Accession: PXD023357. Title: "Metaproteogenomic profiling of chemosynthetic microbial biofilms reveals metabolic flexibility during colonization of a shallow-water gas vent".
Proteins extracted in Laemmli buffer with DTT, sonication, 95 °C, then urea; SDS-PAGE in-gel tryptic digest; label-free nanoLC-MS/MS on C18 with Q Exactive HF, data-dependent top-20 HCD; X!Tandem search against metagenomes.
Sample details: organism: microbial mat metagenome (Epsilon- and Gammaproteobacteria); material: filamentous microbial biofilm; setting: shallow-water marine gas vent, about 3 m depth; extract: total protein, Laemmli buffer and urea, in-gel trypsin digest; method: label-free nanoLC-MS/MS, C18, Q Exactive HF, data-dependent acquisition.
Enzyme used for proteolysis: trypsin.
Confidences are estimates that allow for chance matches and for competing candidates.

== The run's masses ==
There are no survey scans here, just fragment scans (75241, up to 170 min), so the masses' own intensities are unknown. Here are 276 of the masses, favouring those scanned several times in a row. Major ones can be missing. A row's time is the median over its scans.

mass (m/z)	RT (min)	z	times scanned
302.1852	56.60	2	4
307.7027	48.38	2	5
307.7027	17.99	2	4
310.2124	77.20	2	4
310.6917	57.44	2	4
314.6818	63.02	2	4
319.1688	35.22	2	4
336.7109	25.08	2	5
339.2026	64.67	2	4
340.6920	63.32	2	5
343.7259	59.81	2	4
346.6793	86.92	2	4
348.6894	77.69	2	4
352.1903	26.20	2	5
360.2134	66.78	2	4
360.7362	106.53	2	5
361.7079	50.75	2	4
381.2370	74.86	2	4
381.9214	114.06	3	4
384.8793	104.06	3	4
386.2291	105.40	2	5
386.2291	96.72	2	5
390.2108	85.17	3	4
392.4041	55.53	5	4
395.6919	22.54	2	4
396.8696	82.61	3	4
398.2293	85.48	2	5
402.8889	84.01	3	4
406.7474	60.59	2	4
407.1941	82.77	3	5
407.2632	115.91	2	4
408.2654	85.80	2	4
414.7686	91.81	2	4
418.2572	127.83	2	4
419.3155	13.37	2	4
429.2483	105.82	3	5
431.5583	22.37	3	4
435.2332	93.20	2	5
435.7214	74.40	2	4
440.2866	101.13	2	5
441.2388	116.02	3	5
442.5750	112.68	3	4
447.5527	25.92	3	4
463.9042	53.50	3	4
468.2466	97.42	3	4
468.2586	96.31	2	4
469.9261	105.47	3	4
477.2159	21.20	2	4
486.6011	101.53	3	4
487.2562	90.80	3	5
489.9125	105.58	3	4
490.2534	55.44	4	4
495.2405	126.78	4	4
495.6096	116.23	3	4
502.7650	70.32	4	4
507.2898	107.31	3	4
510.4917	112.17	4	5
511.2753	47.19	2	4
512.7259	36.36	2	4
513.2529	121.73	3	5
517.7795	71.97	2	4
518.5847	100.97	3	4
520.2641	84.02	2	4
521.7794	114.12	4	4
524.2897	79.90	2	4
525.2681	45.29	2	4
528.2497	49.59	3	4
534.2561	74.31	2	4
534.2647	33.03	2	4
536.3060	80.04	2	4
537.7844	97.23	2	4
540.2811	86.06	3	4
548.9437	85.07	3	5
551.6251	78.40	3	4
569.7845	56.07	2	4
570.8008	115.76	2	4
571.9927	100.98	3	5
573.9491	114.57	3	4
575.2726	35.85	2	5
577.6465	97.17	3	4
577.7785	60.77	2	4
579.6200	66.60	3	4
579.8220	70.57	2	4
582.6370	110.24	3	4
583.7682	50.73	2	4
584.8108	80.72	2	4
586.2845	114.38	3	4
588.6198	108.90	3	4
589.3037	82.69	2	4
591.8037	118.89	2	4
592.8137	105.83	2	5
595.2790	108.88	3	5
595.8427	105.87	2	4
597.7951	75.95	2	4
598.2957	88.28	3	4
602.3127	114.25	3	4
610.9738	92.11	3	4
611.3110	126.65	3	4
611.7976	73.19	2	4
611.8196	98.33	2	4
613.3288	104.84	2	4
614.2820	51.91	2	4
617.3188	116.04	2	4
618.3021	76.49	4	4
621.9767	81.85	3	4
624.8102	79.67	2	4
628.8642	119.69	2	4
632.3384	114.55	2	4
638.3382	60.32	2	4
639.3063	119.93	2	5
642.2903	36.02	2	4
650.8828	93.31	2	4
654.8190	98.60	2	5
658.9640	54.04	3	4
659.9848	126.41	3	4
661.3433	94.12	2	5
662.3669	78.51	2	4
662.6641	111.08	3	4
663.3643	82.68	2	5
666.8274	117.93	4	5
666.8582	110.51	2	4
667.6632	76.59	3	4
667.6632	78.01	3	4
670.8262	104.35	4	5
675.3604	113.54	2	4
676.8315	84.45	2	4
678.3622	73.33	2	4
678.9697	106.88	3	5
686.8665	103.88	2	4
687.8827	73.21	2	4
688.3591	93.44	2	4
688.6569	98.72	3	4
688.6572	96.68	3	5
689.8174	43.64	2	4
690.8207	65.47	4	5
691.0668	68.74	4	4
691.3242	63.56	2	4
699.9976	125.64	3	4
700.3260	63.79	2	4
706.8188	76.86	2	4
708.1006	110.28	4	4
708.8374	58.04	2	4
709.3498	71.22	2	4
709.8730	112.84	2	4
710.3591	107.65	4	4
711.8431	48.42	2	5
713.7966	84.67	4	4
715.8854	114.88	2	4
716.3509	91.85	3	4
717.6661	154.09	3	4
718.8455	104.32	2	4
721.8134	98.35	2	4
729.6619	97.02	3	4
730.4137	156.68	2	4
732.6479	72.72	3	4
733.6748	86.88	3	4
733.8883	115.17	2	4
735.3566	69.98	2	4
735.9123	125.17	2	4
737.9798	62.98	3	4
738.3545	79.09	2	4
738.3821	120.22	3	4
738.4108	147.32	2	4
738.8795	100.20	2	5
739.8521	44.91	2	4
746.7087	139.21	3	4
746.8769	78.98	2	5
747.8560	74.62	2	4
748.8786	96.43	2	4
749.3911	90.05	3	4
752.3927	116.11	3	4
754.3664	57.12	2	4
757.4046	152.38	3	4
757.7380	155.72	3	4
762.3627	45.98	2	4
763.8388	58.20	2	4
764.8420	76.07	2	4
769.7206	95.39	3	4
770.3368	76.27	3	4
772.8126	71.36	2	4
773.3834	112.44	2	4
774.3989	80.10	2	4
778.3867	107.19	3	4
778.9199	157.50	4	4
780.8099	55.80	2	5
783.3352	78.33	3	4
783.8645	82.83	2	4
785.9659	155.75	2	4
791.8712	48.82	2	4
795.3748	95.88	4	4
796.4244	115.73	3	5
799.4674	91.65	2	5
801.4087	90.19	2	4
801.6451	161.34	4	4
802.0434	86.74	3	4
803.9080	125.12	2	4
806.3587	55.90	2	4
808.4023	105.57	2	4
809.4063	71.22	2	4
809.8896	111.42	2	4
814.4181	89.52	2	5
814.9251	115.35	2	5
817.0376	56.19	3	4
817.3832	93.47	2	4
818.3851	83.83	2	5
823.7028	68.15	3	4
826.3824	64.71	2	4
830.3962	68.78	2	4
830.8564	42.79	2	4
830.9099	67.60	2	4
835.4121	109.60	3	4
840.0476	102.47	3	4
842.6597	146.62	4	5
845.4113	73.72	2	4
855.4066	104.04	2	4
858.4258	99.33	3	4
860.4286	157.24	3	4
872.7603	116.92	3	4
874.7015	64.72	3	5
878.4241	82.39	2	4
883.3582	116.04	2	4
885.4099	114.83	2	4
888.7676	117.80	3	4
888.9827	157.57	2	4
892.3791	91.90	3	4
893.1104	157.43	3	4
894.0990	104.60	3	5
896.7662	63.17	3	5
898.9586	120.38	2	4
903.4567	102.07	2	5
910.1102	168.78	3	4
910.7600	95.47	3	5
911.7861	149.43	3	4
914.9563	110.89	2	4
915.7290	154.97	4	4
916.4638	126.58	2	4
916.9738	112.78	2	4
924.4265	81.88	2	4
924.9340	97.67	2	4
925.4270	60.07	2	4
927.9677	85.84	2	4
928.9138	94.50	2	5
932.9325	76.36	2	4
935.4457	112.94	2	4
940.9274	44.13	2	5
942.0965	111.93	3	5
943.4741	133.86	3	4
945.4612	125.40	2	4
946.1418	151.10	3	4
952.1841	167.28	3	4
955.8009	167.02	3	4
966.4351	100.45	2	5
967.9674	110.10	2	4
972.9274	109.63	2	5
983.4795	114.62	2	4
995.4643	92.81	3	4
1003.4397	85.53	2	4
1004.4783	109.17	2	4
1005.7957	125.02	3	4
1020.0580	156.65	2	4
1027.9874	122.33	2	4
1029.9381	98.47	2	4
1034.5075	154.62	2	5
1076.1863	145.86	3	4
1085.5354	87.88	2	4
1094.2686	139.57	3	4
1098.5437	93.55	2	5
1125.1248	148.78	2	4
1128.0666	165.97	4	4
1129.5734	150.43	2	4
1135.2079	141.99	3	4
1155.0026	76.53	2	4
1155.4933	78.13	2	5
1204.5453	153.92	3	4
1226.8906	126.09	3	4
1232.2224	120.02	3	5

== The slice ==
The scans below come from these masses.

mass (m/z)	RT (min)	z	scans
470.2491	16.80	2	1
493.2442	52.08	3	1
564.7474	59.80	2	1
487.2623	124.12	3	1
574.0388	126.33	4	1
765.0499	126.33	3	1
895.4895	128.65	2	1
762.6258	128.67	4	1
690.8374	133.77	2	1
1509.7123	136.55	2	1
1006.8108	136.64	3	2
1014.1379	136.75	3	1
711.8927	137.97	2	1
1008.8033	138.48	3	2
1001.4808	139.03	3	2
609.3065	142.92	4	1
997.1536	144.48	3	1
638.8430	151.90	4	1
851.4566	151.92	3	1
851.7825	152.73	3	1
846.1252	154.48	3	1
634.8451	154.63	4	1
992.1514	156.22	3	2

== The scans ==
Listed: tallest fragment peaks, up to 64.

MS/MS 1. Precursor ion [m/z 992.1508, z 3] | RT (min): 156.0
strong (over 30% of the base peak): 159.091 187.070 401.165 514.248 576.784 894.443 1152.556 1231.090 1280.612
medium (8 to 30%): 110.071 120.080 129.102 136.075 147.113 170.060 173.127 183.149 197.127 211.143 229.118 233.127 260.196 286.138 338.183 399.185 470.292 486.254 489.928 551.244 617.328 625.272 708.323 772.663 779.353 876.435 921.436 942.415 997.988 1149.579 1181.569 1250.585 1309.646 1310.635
ID: N[Deamidated]AVDIPGFDHALGVMGVGAPLYDLTMDGK
ID confidence: good, 90%
Lower-ranked matches: n/a
Fragment annotation: immonium H (110.071) | immonium F (120.080) | y1-H2O+ (129.102) | immonium Y (136.075) | y1+ (147.113) | internal IP-CO (183.149) | b2+ (187.070) | internal IP (211.143) | internal DI (229.118) | b3+ (286.138) | b4+ (401.165) | a5+ (486.254) | b5+ (514.248) | y5+ (551.244) | y10++ (576.784) | internal PGFDHA (625.272) | y7+ (779.353) | y8+ (942.415) | y10+ (1152.556) | y24++ (1231.090) | y12+ (1280.612)

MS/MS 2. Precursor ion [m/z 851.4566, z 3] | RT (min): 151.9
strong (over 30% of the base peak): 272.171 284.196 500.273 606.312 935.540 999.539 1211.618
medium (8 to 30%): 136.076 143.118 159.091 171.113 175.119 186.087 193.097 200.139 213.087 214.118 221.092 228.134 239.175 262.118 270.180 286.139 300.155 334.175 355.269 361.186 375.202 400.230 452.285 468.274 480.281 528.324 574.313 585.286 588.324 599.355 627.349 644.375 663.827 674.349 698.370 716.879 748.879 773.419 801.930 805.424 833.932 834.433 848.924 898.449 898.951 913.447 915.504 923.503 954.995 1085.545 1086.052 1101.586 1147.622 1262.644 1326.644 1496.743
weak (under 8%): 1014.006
ID: IGLVNFLEGIGIDPDPNM[Oxidation]IKQPR
ID confidence: firm, 99%
Lower-ranked matches: n/a
Fragment annotation: a2+ (143.118) | b2+ (171.113) | y1+ (175.119) | internal DP (213.087) | internal VN (214.118) | internal GIG (228.134) | internal NF (262.118) | internal GLV (270.180) | y2+ (272.171) | b3+ (284.196) | internal GID (286.139) | internal LEG (300.155) | internal VNF (361.186) | internal NFL (375.202) | y3+ (400.230) | y8-CH4SO++ (468.274) | b5-NH3+ (480.281) | y8++ (500.273) | y4+ (528.324) | y10-CH4SO++ (574.313) | y10++ (606.312) | b6-NH3+ (627.349) | b6+ (644.375) | y11++ (663.827) | y13-CH4SO++ (716.879) | y13++ (748.879) | y14-CH4SO++ (773.419) | y15-CH4SO++ (801.930) | y14++ (805.424) | y15++ (833.932) | y15++ iso1 (834.433) | y16++ (898.449) | y16++ iso1 (898.951) | y8-CH4SO+ (935.540) | y17++ (954.995) | y8+ (999.539) | y19++ (1085.545) | y19++ iso1 (1086.052) | y10-CH4SO+ (1147.622) | y10+ (1211.618) | y11-CH4SO+ (1262.644) | y11+ (1326.644) | y13+ (1496.743)

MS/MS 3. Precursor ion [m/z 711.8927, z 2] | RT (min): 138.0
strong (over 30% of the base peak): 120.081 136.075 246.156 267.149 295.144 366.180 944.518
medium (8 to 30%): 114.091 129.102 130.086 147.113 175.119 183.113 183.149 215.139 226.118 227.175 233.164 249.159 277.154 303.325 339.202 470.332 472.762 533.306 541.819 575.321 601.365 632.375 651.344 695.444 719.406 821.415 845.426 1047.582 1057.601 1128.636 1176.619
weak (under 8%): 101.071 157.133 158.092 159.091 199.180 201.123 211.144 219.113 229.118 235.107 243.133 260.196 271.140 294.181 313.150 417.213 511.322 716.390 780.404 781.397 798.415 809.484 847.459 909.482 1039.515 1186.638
ID: FFALPQSPQLFK
ID confidence: firm, 99%
Lower-ranked matches: n/a
Fragment annotation: immonium Q (101.071) | immonium F (120.081) | y1-H2O+ (129.102) | y1-NH3+ (130.086) | y1+ (147.113) | internal LP-CO (183.149) | internal LP (211.144) | internal FA (219.113) | internal PQ (226.118) | a2+ (267.149) | y2-NH3+ (277.154) | y2+ (294.181) | b2+ (295.144) | internal PQS (313.150) | internal LPQ (339.202) | b3+ (366.180) | y8++ (472.762) | y5+ (632.375) | internal PQSPQL (651.344) | y6+ (719.406) | y7+ (847.459) | y8+ (944.518) | y9+ (1057.601) | y10+ (1128.636)

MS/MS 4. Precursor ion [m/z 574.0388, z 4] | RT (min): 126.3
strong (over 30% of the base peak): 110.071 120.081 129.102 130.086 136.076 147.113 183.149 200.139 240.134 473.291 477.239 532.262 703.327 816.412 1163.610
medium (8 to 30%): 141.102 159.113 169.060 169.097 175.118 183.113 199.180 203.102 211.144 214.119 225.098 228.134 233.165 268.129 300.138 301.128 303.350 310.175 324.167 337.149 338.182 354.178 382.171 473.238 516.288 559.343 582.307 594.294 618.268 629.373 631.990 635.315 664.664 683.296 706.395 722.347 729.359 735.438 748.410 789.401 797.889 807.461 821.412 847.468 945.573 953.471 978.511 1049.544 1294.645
ID: EGVNISVHYMPLHLTEYYK
ID confidence: firm, 99%
Lower-ranked matches: n/a
Fragment annotation: immonium H (110.071) | y1-H2O+ (129.102) | y1-NH3+ (130.086) | immonium Y (136.076) | y1+ (147.113) | b2-H2O+ (169.060) | internal PL-CO (183.149) | internal NI-CO (200.139) | internal PL (211.144) | internal VN (214.119) | internal NI (228.134) | b3-H2O+ (268.129) | internal HY (301.128) | y2+ (310.175) | internal SVH (324.167) | b4-H2O+ (382.171) | y3+ (473.238) | y7++ (477.239) | y12+++ (532.262) | y9++ (582.307) | y14+++ (594.294) | y15+++ (631.990) | y5+ (703.327) | y11++ (729.359) | y12++ (797.889) | y6+ (816.412) | y7+ (953.471) | y9+ (1163.610) | y10+ (1294.645)

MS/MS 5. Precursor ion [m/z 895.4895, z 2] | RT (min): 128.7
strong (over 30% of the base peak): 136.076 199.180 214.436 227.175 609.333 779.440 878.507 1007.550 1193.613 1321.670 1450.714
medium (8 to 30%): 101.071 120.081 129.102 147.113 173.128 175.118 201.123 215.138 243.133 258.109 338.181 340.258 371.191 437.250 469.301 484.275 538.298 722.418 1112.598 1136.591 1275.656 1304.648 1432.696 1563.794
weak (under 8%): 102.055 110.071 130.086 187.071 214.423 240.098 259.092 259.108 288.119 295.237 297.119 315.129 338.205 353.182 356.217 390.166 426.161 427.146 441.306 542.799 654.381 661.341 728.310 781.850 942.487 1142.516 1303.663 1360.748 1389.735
ID: ILIEQGEEVGLATVYR
ID confidence: firm, 99%
Lower-ranked matches: n/a
Fragment annotation: immonium Q (101.071) | immonium E (102.055) | immonium Y (136.076) | internal TV-CO (173.128) | y1+ (175.118) | internal GE (187.071) | a2+ (199.180) | internal TV (201.123) | internal IE-CO (215.138) | b2+ (227.175) | internal EQ-H2O (240.098) | internal IE (243.133) | internal EQ (258.109) | internal EE (259.092) | internal EQG-H2O (297.119) | internal EQG (315.129) | y2+ (338.181) | internal LIE-H2O (338.205) | b3+ (340.258) | internal IEQ-H2O (353.182) | internal LIE (356.217) | internal IEQ (371.191) | y3+ (437.250) | a4+ (441.306) | b4+ (469.301) | internal LIEQ (484.275) | y4+ (538.298) | y5+ (609.333) | b6+ (654.381) | y12++ (661.341) | y6+ (722.418) | y7+ (779.440) | y8+ (878.507) | y9+ (1007.550) | y10+ (1136.591) | y11+ (1193.613) | y12-H2O+ (1303.663) | y12-NH3+ (1304.648) | y12+ (1321.670) | y13-H2O+ (1432.696) | y13+ (1450.714) | y14+ (1563.794)

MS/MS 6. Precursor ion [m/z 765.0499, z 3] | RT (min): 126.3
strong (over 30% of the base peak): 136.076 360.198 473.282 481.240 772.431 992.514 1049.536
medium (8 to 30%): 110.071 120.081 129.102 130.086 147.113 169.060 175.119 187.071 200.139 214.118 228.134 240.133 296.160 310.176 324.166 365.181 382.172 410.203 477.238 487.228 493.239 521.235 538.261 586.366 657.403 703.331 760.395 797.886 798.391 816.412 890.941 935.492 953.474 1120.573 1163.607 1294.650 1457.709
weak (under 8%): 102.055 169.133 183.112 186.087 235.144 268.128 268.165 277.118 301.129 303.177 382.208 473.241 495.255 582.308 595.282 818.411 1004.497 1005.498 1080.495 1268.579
Same neutral mass as scan 4, in a different charge state and at about the same time. The peaks in common include that scan's y5+, y6+, y7+, y7++, y9+, y9++, y10+ and y12++.
ID: EGVNISVHYMPLHLTEYYK
ID confidence: firm, 99%
Lower-ranked matches: n/a
Fragment annotation: a1+ (102.055) | immonium H (110.071) | y1-H2O+ (129.102) | y1-NH3+ (130.086) | immonium Y (136.076) | y1+ (147.113) | b2-H2O+ (169.060) | b2+ (187.071) | internal NI-CO (200.139) | internal VN (214.118) | internal NI (228.134) | b3-H2O+ (268.128) | internal HY (301.129) | y2+ (310.176) | internal SVH (324.166) | b4-H2O+ (382.172) | b8-NH3++ (410.203) | y3+ (473.241) | y7++ (477.238) | internal HLTE (481.240) | internal SVHY (487.228) | b5-H2O+ (495.255) | y9++ (582.308) | y5+ (703.331) | y12++ (797.886) | y12++ iso1 (798.391) | y6+ (816.412) | b8-H2O+ (818.411) | y14++ (890.941) | y7+ (953.474) | y16++ (1004.497) | y8-NH3+ (1049.536) | y9+ (1163.607) | y10+ (1294.650) | y11+ (1457.709)

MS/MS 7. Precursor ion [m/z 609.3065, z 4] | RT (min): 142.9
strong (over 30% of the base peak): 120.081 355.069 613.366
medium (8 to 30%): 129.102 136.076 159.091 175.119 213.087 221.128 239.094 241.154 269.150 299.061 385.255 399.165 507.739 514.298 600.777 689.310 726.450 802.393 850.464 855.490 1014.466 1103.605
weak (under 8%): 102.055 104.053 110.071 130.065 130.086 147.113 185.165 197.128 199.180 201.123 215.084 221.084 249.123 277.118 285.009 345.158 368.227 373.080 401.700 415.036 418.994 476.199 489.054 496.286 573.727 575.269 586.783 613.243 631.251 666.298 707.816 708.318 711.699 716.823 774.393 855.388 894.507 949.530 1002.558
ID: SHHNVGGLPDWMTFELVEPLR
ID confidence: firm, 99%
Lower-ranked matches: n/a
Fragment annotation: immonium E (102.055) | immonium M (104.053) | immonium H (110.071) | immonium F (120.081) | immonium W (159.091) | y1+ (175.119) | internal PD (213.087) | internal TF-CO (221.128) | internal TF (249.123) | internal FE (277.118) | b7++ (345.158) | y3-NH3+ (368.227) | y3+ (385.255) | internal PDW (399.165) | b8++ (401.700) | b4+ (476.199) | y4-H2O+ (496.286) | b10++ (507.739) | y4+ (514.298) | b5+ (575.269) | b11++ (600.777) | y5+ (613.366) | internal PDWMT (631.251) | b12++ (666.298) | b7+ (689.310) | b13-H2O++ (707.816) | b13-H2O++ iso1 (708.318) | b13++ (716.823) | y6+ (726.450) | a8+ (774.393) | b8+ (802.393) | y7+ (855.490) | y8+ (1002.558) | b10+ (1014.466) | y9+ (1103.605)

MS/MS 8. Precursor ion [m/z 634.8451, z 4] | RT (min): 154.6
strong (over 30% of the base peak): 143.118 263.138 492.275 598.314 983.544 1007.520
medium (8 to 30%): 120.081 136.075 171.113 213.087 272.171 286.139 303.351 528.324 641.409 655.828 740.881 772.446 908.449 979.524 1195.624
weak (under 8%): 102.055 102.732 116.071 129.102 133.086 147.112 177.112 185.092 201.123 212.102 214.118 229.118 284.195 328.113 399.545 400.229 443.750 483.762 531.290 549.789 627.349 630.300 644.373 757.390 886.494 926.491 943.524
Compared with scan 2, the neutral mass is about 16.00 Da lighter. Shared peaks include scan 2's b2+, b3+, b6+, y2+, y3+ and y4+. Shifted by that mass, divided by the ion's charge: scan 2's y8+ to 983.544, y8++ to 492.275, y10+ to 1195.624, y10++ to 598.314, y11++ to 655.828.
ID: IGLVNFLEGIGIDPDPNMIKQPR
ID confidence: firm, 99%
Lower-ranked matches: n/a
Fragment annotation: immonium E (102.055) | immonium F (120.081) | a2+ (143.118) | b2+ (171.113) | internal DP-CO (185.092) | internal ID-CO (201.123) | internal PN (212.102) | internal DP (213.087) | internal VN (214.118) | internal ID (229.118) | y2+ (272.171) | b3+ (284.195) | internal GID (286.139) | internal DPD (328.113) | y3+ (400.229) | y7++ (443.750) | y8-NH3++ (483.762) | y8++ (492.275) | y4+ (528.324) | y9++ (549.789) | y10++ (598.314) | b6-NH3+ (627.349) | y5+ (641.409) | b6+ (644.373) | y11++ (655.828) | y13++ (740.881) | y6+ (772.446) | b8+ (886.494) | b9-NH3+ (926.491) | b9+ (943.524) | y8+ (983.544) | y10+ (1195.624)

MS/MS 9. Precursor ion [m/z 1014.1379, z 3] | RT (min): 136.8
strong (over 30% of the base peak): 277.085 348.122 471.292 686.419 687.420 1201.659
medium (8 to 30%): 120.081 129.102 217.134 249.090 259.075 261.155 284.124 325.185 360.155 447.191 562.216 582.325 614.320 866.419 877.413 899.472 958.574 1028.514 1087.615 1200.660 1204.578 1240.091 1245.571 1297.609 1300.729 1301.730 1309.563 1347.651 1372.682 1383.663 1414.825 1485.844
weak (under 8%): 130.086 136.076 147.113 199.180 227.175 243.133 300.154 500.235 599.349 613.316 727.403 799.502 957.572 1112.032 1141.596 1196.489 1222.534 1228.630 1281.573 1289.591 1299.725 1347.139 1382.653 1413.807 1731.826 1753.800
ID: M[Oxidation]EAVDAGQIEGGLPFDGSSIENWQPINK + a sodium ion in place of a proton (+21.982 Da) (site open)
ID confidence: good, 90%
Lower-ranked matches: n/a
Fragment annotation: immonium F (120.081) | y1-H2O+ (129.102) | y1-NH3+ (130.086) | y1+ (147.113) | internal IE (243.133) | a2+ (249.090) | b2-H2O+ (259.075) | y2+ (261.155) | b2+ (277.085) | b3-CH4SO+ (284.124) | internal EAV (300.154) | internal PIN (325.185) | b3+ (348.122) | internal PFD (360.155) | b4+ (447.191) | y4+ (471.292) | b5+ (562.216) | y5-NH3+ (582.325) | y5+ (599.349) | y15++ (866.419) | y7+ (899.472) | y8+ (1028.514) | y20++ (1112.032) | y9+ (1141.596) | b12+ (1196.489) | y22++ (1204.578) | y10+ (1228.630) | y23++ (1240.091) | b13-CH4SO+ (1245.571) | a13+ (1281.573) | y24++ (1297.609) | b13+ (1309.563) | y25++ (1347.139) | y25++ iso1 (1347.651) | y12+ (1372.682) | y26++ (1382.653) | y15+ (1731.826)

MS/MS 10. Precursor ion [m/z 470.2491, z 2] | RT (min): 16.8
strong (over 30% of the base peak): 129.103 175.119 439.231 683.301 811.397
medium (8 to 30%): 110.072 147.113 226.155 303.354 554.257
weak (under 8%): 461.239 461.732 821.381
ID: KKEDTYR
ID confidence: firm, 98%
Lower-ranked matches: n/a
Fragment annotation: y1+ (175.119) | y3+ (439.231) | precursor-H2O++ (461.239) | precursor-NH3++ (461.732) | y4+ (554.257) | y5+ (683.301) | y6+ (811.397)

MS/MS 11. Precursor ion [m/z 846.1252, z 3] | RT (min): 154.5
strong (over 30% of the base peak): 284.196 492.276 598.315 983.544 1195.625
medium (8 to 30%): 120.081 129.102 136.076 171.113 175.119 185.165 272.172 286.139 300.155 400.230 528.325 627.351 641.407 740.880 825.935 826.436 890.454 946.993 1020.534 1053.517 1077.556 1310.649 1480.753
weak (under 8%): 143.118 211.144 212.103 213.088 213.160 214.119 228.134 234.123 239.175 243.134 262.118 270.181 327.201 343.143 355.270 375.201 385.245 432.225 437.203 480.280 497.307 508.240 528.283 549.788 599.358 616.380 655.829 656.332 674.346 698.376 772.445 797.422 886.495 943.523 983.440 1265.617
The same neutral mass as scan 8, at another charge and at about the same time. The peaks in common include scan 8's y6+, y8+, y8++, y9++, y10+, y10++, y11++ and y13++.
ID: IGLVNFLEGIGIDPDPNMIKQPR
ID confidence: firm, 99%
Lower-ranked matches: n/a
Fragment annotation: immonium F (120.081) | a2+ (143.118) | b2+ (171.113) | y1+ (175.119) | internal LV-CO (185.165) | internal PN (212.103) | internal DP (213.088) | internal LV (213.160) | internal VN (214.119) | internal GIG (228.134) | internal NF-CO (234.123) | internal LE (243.134) | internal NF (262.118) | internal GLV (270.181) | y2+ (272.172) | b3+ (284.196) | internal GID (286.139) | internal LEG (300.155) | internal LVN (327.201) | internal PNM (343.143) | internal NFL (375.201) | y3+ (400.230) | b5-NH3+ (480.280) | y8++ (492.276) | b5+ (497.307) | y4+ (528.325) | y9++ (549.788) | y10++ (598.315) | b6-NH3+ (627.351) | y5+ (641.407) | y11++ (655.829) | y11++ iso1 (656.332) | y13++ (740.880) | y6+ (772.445) | y14++ (797.422) | y15++ (825.935) | y15++ iso1 (826.436) | b8+ (886.495) | y16++ (890.454) | b9+ (943.523) | y17++ (946.993) | y8+ (983.544) | y18++ (1020.534) | y19++ (1077.556) | y10+ (1195.625) | y11+ (1310.649) | y13+ (1480.753)

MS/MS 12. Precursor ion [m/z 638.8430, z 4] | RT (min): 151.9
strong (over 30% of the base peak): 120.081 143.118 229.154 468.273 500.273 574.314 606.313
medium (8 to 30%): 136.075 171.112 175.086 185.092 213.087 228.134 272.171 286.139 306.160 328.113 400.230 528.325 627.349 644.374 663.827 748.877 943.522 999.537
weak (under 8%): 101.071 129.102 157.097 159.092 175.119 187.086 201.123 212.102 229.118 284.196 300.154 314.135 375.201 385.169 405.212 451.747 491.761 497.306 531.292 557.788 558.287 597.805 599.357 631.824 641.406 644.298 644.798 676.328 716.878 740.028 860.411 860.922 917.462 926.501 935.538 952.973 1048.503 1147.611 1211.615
The same neutral mass as scan 2, at another charge and at about the same time. The peaks in common include that scan's y3+, y4+, y8+, y8++, y10+, y10++, y11++ and y13++.
ID: IGLVNFLEGIGIDPDPNM[Oxidation]IKQPR
ID confidence: firm, 99%
Lower-ranked matches: n/a
Fragment annotation: immonium Q (101.071) | immonium F (120.081) | a2+ (143.118) | b2+ (171.112) | y1+ (175.119) | internal DP-CO (185.092) | internal ID-CO (201.123) | internal PN (212.102) | internal DP (213.087) | internal GIG (228.134) | internal ID (229.118) | y2+ (272.171) | b3+ (284.196) | internal GID (286.139) | internal LEG (300.154) | internal DPD (328.113) | internal NFL (375.201) | y3+ (400.230) | y7++ (451.747) | y8-CH4SO++ (468.273) | y8-NH3++ (491.761) | b5+ (497.306) | y8++ (500.273) | y4+ (528.325) | y9++ (557.788) | y9++ iso1 (558.287) | y10-CH4SO++ (574.314) | y10-NH3++ (597.805) | y10++ (606.313) | b6-NH3+ (627.349) | y11-CH4SO++ (631.824) | y5+ (641.406) | b6+ (644.374) | y11++ (663.827) | y13-CH4SO++ (716.878) | y13++ (748.877) | b9-NH3+ (926.501) | y8-CH4SO+ (935.538) | b9+ (943.522) | y8+ (999.537) | y10+ (1211.615)

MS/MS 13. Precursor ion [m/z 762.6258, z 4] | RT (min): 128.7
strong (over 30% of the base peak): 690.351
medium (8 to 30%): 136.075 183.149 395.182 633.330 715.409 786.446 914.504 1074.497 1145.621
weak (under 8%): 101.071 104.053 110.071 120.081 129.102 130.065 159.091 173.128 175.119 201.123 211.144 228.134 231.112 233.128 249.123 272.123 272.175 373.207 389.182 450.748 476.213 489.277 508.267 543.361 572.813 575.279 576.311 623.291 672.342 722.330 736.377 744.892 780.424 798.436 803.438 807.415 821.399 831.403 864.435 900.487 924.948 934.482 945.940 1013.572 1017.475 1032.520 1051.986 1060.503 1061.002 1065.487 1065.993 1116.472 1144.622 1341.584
ID: WAHIDIAGPAYVEHTWGEN[Deamidated]PIGGSGVGVR at M+1
ID confidence: tentative, 55%
Lower-ranked matches: WAHIDIAGPAYVEHTWGENPIGGSGVGVR at M+2, speculative, 30%
The 1 Da shift has two readings: isotope or deamidation.
Fragment annotation for the leading candidate: immonium H (110.071) | immonium Y (136.075) | immonium W (159.091) | y1+ (175.119) | internal IGG (228.134) | internal GPAY (389.182) | b3+ (395.182) | b4+ (508.267) | b5+ (623.291) | b6+ (736.377) | b7+ (807.415) | b15++ (831.403) | b8+ (864.435) | b18++ (1017.475) | b10+ (1032.520) | b19-H2O++ (1065.993)

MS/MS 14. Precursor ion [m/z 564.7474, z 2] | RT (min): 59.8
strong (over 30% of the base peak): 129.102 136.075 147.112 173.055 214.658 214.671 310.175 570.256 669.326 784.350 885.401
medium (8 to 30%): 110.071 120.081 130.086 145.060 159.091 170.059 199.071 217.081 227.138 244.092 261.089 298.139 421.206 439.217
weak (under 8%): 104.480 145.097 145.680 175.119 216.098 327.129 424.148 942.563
ID: DGATDVMEYK
ID confidence: firm, 99%
Lower-ranked matches: n/a
Fragment annotation: y1-H2O+ (129.102) | y1-NH3+ (130.086) | immonium Y (136.075) | a2+ (145.060) | y1+ (147.112) | b2+ (173.055) | internal TD-H2O (199.071) | a3+ (216.098) | internal TD (217.081) | b3+ (244.092) | internal ME (261.089) | y2+ (310.175) | b4-H2O+ (327.129) | y3-H2O+ (421.206) | y3+ (439.217) | y4+ (570.256) | y5+ (669.326) | y6+ (784.350) | y7+ (885.401)

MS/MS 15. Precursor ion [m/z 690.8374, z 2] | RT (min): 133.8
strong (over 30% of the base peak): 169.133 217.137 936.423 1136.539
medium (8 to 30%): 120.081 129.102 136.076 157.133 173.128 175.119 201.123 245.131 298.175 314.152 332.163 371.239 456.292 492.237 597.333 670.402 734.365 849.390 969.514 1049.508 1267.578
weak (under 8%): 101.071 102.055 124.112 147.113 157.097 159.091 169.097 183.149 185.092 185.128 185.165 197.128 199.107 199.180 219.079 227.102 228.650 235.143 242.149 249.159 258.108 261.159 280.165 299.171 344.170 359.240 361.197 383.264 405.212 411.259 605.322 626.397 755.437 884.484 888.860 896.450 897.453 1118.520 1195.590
ID: unassigned

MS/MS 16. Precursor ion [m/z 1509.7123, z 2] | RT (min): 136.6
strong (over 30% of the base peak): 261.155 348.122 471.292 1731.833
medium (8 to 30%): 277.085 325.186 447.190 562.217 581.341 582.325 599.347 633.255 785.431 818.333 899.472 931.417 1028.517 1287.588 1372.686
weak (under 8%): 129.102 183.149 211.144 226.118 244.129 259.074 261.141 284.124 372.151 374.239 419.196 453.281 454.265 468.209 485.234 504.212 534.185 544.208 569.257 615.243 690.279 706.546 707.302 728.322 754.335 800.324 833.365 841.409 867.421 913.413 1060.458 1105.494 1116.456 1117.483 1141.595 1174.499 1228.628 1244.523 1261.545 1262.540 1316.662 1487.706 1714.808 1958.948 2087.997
Against scan 9, this peptide measures about 21.98 Da lighter. Shared peaks include scan 9's y4+, y5+, y7+, y8+, y9+, y10+, y12+ and y15+. Shifted by that mass: scan 9's b12+ to 1174.499, b13+ to 1287.588.
ID: M[Oxidation]EAVDAGQIEGGLPFDGSSIENWQPINK
ID confidence: firm, 99%
Lower-ranked matches: n/a
Fragment annotation: y1-H2O+ (129.102) | internal LP-CO (183.149) | internal LP (211.144) | internal QP (226.118) | y2-NH3+ (244.129) | b2-H2O+ (259.074) | y2+ (261.155) | b2+ (277.085) | b3-CH4SO+ (284.124) | internal PIN (325.186) | b3+ (348.122) | internal DAGQ (372.151) | y3+ (374.239) | a4+ (419.196) | b4+ (447.190) | y4-H2O+ (453.281) | y4-NH3+ (454.265) | y4+ (471.292) | internal PFDGS (504.212) | b5-H2O+ (544.208) | b5+ (562.217) | b6-CH4SO+ (569.257) | y5-NH3+ (582.325) | y5+ (599.347) | b6-H2O+ (615.243) | b6+ (633.255) | b7+ (690.279) | b8-CH4SO+ (754.335) | y6+ (785.431) | b8-H2O+ (800.324) | b8+ (818.333) | b9-CH4SO+ (867.421) | y7+ (899.472) | b9-H2O+ (913.413) | b9+ (931.417) | y8+ (1028.517) | b10+ (1060.458) | b11+ (1117.483) | y9+ (1141.595) | b12+ (1174.499) | y10+ (1228.628) | b13+ (1287.588) | y12+ (1372.686) | y13+ (1487.706) | y15-NH3+ (1714.808) | y15+ (1731.833) | y18+ (1958.948) | y19+ (2087.997)

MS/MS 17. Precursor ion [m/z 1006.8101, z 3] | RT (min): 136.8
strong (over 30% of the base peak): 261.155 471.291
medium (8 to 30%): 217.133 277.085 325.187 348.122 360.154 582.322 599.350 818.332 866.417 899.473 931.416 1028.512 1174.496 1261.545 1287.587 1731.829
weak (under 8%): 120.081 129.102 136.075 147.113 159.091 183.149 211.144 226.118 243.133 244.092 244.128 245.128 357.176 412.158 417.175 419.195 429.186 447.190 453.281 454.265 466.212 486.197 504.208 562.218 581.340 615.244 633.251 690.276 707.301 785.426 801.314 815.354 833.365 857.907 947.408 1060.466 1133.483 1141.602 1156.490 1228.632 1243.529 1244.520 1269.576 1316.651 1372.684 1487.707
Same neutral mass as scan 16, in a different charge state and at about the same time. Shared peaks include that scan's y6+, y7+, y8+, y9+, y10+, y12+, y13+ and y15+.
ID: M[Oxidation]EAVDAGQIEGGLPFDGSSIENWQPINK
ID confidence: firm, 99%
Lower-ranked matches: n/a
Fragment annotation: immonium F (120.081) | y1-H2O+ (129.102) | y1+ (147.113) | immonium W (159.091) | internal LP-CO (183.149) | internal LP (211.144) | internal PF-CO (217.133) | internal QP (226.118) | internal IE (243.133) | internal EN (244.092) | y2-NH3+ (244.128) | internal PF (245.128) | y2+ (261.155) | b2+ (277.085) | internal PIN (325.187) | b3+ (348.122) | internal IEN (357.176) | internal PFD (360.154) | internal PFDG (417.175) | a4+ (419.195) | internal NWQ (429.186) | b4+ (447.190) | y4-H2O+ (453.281) | y4-NH3+ (454.265) | y4+ (471.291) | internal PFDGS (504.208) | b5+ (562.218) | y5-NH3+ (582.322) | y5+ (599.350) | b6-H2O+ (615.244) | b6+ (633.251) | b7+ (690.276) | y6+ (785.426) | b8-NH3+ (801.314) | b8+ (818.332) | y15-NH3++ (857.907) | y15++ (866.417) | y7+ (899.473) | b9+ (931.416) | y8+ (1028.512) | b10+ (1060.466) | y9+ (1141.602) | b12-H2O+ (1156.490) | b12+ (1174.496) | y10+ (1228.632) | b13-H2O+ (1269.576) | b13+ (1287.587) | y12+ (1372.684) | y13+ (1487.707) | y15+ (1731.829)

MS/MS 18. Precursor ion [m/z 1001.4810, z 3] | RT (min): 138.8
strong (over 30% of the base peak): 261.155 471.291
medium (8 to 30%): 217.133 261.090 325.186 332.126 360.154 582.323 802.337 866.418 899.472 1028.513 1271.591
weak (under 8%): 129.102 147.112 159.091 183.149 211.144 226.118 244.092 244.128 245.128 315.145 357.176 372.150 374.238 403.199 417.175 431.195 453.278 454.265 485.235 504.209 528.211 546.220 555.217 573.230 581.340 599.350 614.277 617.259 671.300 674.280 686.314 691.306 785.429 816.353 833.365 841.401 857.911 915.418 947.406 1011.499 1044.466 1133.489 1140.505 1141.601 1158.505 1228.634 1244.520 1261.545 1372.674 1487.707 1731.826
Compared with scan 17, this peptide measures about 15.99 Da lighter. The peaks in common include scan 17's y7+, y8+, y9+, y10+, y12+, y13+, y15+ and y15++. Shifted by that mass: that scan's b2+ to 261.090, b3+ to 332.126, b4+ to 431.195, b5+ to 546.220, b6+ to 617.259.
ID: MEAVDAGQIEGGLPFDGSSIENWQPINK
ID confidence: firm, 99%
Lower-ranked matches: n/a
Fragment annotation: y1-H2O+ (129.102) | y1+ (147.112) | immonium W (159.091) | internal LP-CO (183.149) | internal LP (211.144) | internal PF-CO (217.133) | internal QP (226.118) | internal EN (244.092) | y2-NH3+ (244.128) | internal PF (245.128) | b2+ (261.090) | y2+ (261.155) | internal WQ (315.145) | internal PIN (325.186) | b3+ (332.126) | internal IEN (357.176) | internal PFD (360.154) | internal DAGQ (372.150) | y3+ (374.238) | a4+ (403.199) | internal PFDG (417.175) | b4+ (431.195) | y4-H2O+ (453.278) | y4-NH3+ (454.265) | y4+ (471.291) | internal PFDGS (504.209) | b5-H2O+ (528.211) | b5+ (546.220) | y5-NH3+ (582.323) | y5+ (599.350) | b6+ (617.259) | b7+ (674.280) | y6+ (785.429) | b8+ (802.337) | y15-NH3++ (857.911) | y15++ (866.418) | y7+ (899.472) | b9+ (915.418) | y8+ (1028.513) | b10+ (1044.466) | b12-H2O+ (1140.505) | y9+ (1141.601) | b12+ (1158.505) | y10+ (1228.634) | b13+ (1271.591) | y12+ (1372.674) | y13+ (1487.707) | y15+ (1731.826)

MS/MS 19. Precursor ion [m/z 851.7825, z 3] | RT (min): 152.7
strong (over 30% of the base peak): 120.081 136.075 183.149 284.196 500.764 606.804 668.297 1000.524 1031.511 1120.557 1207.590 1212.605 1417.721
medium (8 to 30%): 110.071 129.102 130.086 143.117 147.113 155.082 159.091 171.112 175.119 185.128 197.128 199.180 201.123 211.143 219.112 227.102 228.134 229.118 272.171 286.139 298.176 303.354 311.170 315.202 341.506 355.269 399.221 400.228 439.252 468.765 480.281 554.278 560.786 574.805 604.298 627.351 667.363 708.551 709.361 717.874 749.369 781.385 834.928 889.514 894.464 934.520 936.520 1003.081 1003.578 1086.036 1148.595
Relative to scan 2, this peptide measures about 0.98 Da heavier. The peaks in common include scan 2's b2+, b3+, y1+, y2+ and y3+. Moved by the same mass, divided by the ion's charge: that scan's y8+ to 1000.524, y8++ to 500.764, y10+ to 1212.605, y10++ to 606.804, y13++ to 749.369.
ID: IGLVNFLEGIGIDPDPN[Deamidated]M[Oxidation]IKQPR
ID confidence: fair, 80%
Lower-ranked matches: n/a
Fragment annotation: immonium F (120.081) | a2+ (143.117) | b2+ (171.112) | y1+ (175.119) | internal GIG (228.134) | y2+ (272.171) | b3+ (284.196) | internal GID (286.139) | internal IGID (399.221) | y3+ (400.228) | y8-CH4SO++ (468.765) | b5-NH3+ (480.281) | y8++ (500.764) | y10-CH4SO++ (574.805) | y10++ (606.804) | b6-NH3+ (627.351) | y13++ (749.369) | y8-CH4SO+ (936.520) | y8+ (1000.524) | y19++ (1086.036) | y10-CH4SO+ (1148.595) | y10+ (1212.605)

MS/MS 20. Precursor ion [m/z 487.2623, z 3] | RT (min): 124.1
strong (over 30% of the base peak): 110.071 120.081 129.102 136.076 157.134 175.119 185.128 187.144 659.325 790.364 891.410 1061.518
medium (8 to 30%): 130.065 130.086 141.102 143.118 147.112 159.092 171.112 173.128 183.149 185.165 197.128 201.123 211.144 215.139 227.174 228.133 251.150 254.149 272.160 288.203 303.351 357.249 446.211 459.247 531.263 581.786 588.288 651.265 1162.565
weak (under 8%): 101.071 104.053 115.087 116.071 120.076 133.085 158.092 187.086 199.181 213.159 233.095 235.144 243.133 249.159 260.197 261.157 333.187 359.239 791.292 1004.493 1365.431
ID: IALTGLTMAEHFR
ID confidence: firm, 99%
Lower-ranked matches: n/a
Fragment annotation: immonium M (104.053) | immonium H (110.071) | immonium F (120.081) | internal GL-CO (143.118) | a2+ (157.134) | y1-NH3+ (158.092) | internal GL (171.112) | y1+ (175.119) | b2+ (185.128) | internal LT-CO (187.144) | internal LT-H2O (197.128) | internal LT (215.139) | internal TM (233.095) | internal LTG-H2O (254.149) | internal LTG (272.160) | y7++ (446.211) | y3+ (459.247) | y9++ (531.263) | y10++ (581.786) | y4+ (588.288) | y5+ (659.325) | y6+ (790.364) | y7+ (891.410) | y8+ (1004.493) | y9+ (1061.518) | y10+ (1162.565)

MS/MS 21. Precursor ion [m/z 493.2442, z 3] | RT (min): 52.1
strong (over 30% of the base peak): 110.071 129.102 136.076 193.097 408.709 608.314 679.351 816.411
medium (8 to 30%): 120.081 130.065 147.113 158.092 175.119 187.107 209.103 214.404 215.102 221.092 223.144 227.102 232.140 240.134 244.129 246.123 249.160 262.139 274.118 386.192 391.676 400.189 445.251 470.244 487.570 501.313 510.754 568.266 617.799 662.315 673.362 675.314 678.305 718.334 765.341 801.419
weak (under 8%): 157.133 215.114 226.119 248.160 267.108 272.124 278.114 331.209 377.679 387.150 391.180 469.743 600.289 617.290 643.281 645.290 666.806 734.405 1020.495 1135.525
ID: KDVDGFHAYNVGR
ID confidence: firm, 99%
Lower-ranked matches: n/a
Fragment annotation: immonium H (110.071) | immonium F (120.081) | immonium Y (136.076) | y1-NH3+ (158.092) | y1+ (175.119) | internal DV-CO (187.107) | internal HA (209.103) | internal DV (215.102) | y2-NH3+ (215.114) | b2-H2O+ (226.119) | b2-NH3+ (227.102) | y2+ (232.140) | b2+ (244.129) | internal VDG (272.124) | internal YN (278.114) | y3+ (331.209) | internal DVDG (387.150) | b7-NH3++ (391.676) | b7++ (400.189) | y7++ (408.709) | y4+ (445.251) | precursor-NH3+++ (487.570) | y9++ (510.754) | y10++ (568.266) | y5+ (608.314) | y11++ (617.799) | b6-NH3+ (645.290) | b6+ (662.315) | y12-NH3++ (666.806) | y12++ (675.314) | y6+ (679.351) | y7+ (816.411) | y9+ (1020.495) | y10+ (1135.525)

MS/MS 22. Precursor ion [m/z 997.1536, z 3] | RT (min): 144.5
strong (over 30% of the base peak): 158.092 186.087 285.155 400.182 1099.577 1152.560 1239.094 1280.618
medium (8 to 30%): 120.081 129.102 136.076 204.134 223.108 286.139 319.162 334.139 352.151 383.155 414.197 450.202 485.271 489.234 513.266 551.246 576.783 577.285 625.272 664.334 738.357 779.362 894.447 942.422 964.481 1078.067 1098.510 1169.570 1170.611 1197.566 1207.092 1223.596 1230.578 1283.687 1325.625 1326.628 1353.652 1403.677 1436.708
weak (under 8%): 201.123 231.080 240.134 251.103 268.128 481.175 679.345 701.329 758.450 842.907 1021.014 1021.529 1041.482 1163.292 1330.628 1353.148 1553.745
Against scan 1, this peptide measures about 15.01 Da heavier. The peaks in common include scan 1's y5+, y7+, y8+, y10+, y10++ and y12+.
ID: NAVDIPGFDHALGVM[Oxidation]GVGAPLYDLTMDGK
ID confidence: firm, 99%
Lower-ranked matches: n/a
Fragment annotation: immonium F (120.081) | y1-H2O+ (129.102) | immonium Y (136.076) | a2+ (158.092) | b2+ (186.087) | y2+ (204.134) | b3-NH3+ (268.128) | b3+ (285.155) | internal AVD (286.139) | y3+ (319.162) | b4-NH3+ (383.155) | b4+ (400.182) | y4+ (450.202) | a5+ (485.271) | internal PLYD (489.234) | b5+ (513.266) | y5+ (551.246) | y10++ (576.783) | y10++ iso1 (577.285) | internal PGFDHA (625.272) | y6+ (664.334) | y7+ (779.362) | y8+ (942.422) | y10+ (1152.560) | y24-CH4SO++ (1207.092) | y11+ (1223.596) | y24-NH3++ (1230.578) | y24++ (1239.094) | y12+ (1280.618) | y26++ (1353.148) | y26++ iso1 (1353.652) | y14+ (1436.708) | b15+ (1553.745)

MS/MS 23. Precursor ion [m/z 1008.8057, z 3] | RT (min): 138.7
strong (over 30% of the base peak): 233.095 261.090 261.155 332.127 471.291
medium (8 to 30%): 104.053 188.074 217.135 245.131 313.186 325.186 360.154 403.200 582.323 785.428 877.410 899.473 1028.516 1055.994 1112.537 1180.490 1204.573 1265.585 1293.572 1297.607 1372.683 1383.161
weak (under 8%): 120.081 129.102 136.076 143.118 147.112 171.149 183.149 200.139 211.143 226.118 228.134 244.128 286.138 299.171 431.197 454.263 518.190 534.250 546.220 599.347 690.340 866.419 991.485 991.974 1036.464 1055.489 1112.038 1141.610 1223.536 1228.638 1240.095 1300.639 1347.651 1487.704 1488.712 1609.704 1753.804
Relative to scan 9, the neutral mass is about 16.00 Da lighter. Recurring here: scan 9's y8+, y10+, y12+, y15++, y20++, y22++, y23++ and y24++. Shifted by that mass: that scan's b2+ to 261.090, b3+ to 332.127, b4+ to 431.197, b5+ to 546.220, b12+ to 1180.490.
ID: MEAVDAGQIEGGLPFDGSSIENWQPINK plus a sodium ion in place of a proton (+21.982 Da), site not determined
ID confidence: good, 90%
Lower-ranked matches: n/a
Fragment annotation: immonium M (104.053) | immonium F (120.081) | y1-H2O+ (129.102) | y1+ (147.112) | internal LP-CO (183.149) | internal IN-CO (200.139) | internal LP (211.143) | internal QP (226.118) | internal IN (228.134) | a2+ (233.095) | y2-NH3+ (244.128) | b2+ (261.090) | y2+ (261.155) | internal AVD (286.138) | internal GQI (299.171) | internal PIN (325.186) | b3+ (332.127) | internal PFD (360.154) | a4+ (403.200) | b4+ (431.197) | y4-NH3+ (454.263) | y4+ (471.291) | b5+ (546.220) | y5-NH3+ (582.323) | y5+ (599.347) | y6+ (785.428) | y15++ (866.419) | y7+ (899.473) | y8+ (1028.516) | y19++ (1055.489) | y19++ iso1 (1055.994) | y20++ (1112.038) | y20++ iso1 (1112.537) | b12+ (1180.490) | y22++ (1204.573) | y10+ (1228.638) | y23++ (1240.095) | a13+ (1265.585) | b13+ (1293.572) | y24++ (1297.607) | y12+ (1372.683) | y13+ (1487.704) | y13+ iso1 (1488.712)

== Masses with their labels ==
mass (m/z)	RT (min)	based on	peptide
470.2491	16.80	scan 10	KKEDTYR
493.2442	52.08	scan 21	KDVDGFHAYNVGR
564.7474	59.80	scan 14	DGATDVMEYK
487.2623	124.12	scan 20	IALTGLTMAEHFR
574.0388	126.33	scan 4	EGVNISVHYMPLHLTEYYK
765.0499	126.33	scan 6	EGVNISVHYMPLHLTEYYK
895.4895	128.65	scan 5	ILIEQGEEVGLATVYR
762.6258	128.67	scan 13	WAHIDIAGPAYVEHTWGEN[Deamidated]PIGGSGVGVR at M+1 (uncertain)
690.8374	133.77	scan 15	unknown
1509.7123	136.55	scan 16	M[Oxidation]EAVDAGQIEGGLPFDGSSIENWQPINK
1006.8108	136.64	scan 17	M[Oxidation]EAVDAGQIEGGLPFDGSSIENWQPINK
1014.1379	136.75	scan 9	M[Oxidation]EAVDAGQIEGGLPFDGSSIENWQPINK with a sodium ion in place of a proton (+21.982 Da) (unlocalised)
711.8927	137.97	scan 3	FFALPQSPQLFK
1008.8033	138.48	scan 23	MEAVDAGQIEGGLPFDGSSIENWQPINK and a sodium ion in place of a proton (+21.982 Da), position not fixed by the fragments
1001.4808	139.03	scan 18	MEAVDAGQIEGGLPFDGSSIENWQPINK
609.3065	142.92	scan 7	SHHNVGGLPDWMTFELVEPLR
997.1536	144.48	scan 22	NAVDIPGFDHALGVM[Oxidation]GVGAPLYDLTMDGK
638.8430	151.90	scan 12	IGLVNFLEGIGIDPDPNM[Oxidation]IKQPR
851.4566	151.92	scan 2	IGLVNFLEGIGIDPDPNM[Oxidation]IKQPR
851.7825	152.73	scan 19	IGLVNFLEGIGIDPDPN[Deamidated]M[Oxidation]IKQPR (uncertain)
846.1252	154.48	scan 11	IGLVNFLEGIGIDPDPNMIKQPR
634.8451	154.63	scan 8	IGLVNFLEGIGIDPDPNMIKQPR
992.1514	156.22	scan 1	N[Deamidated]AVDIPGFDHALGVMGVGAPLYDLTMDGK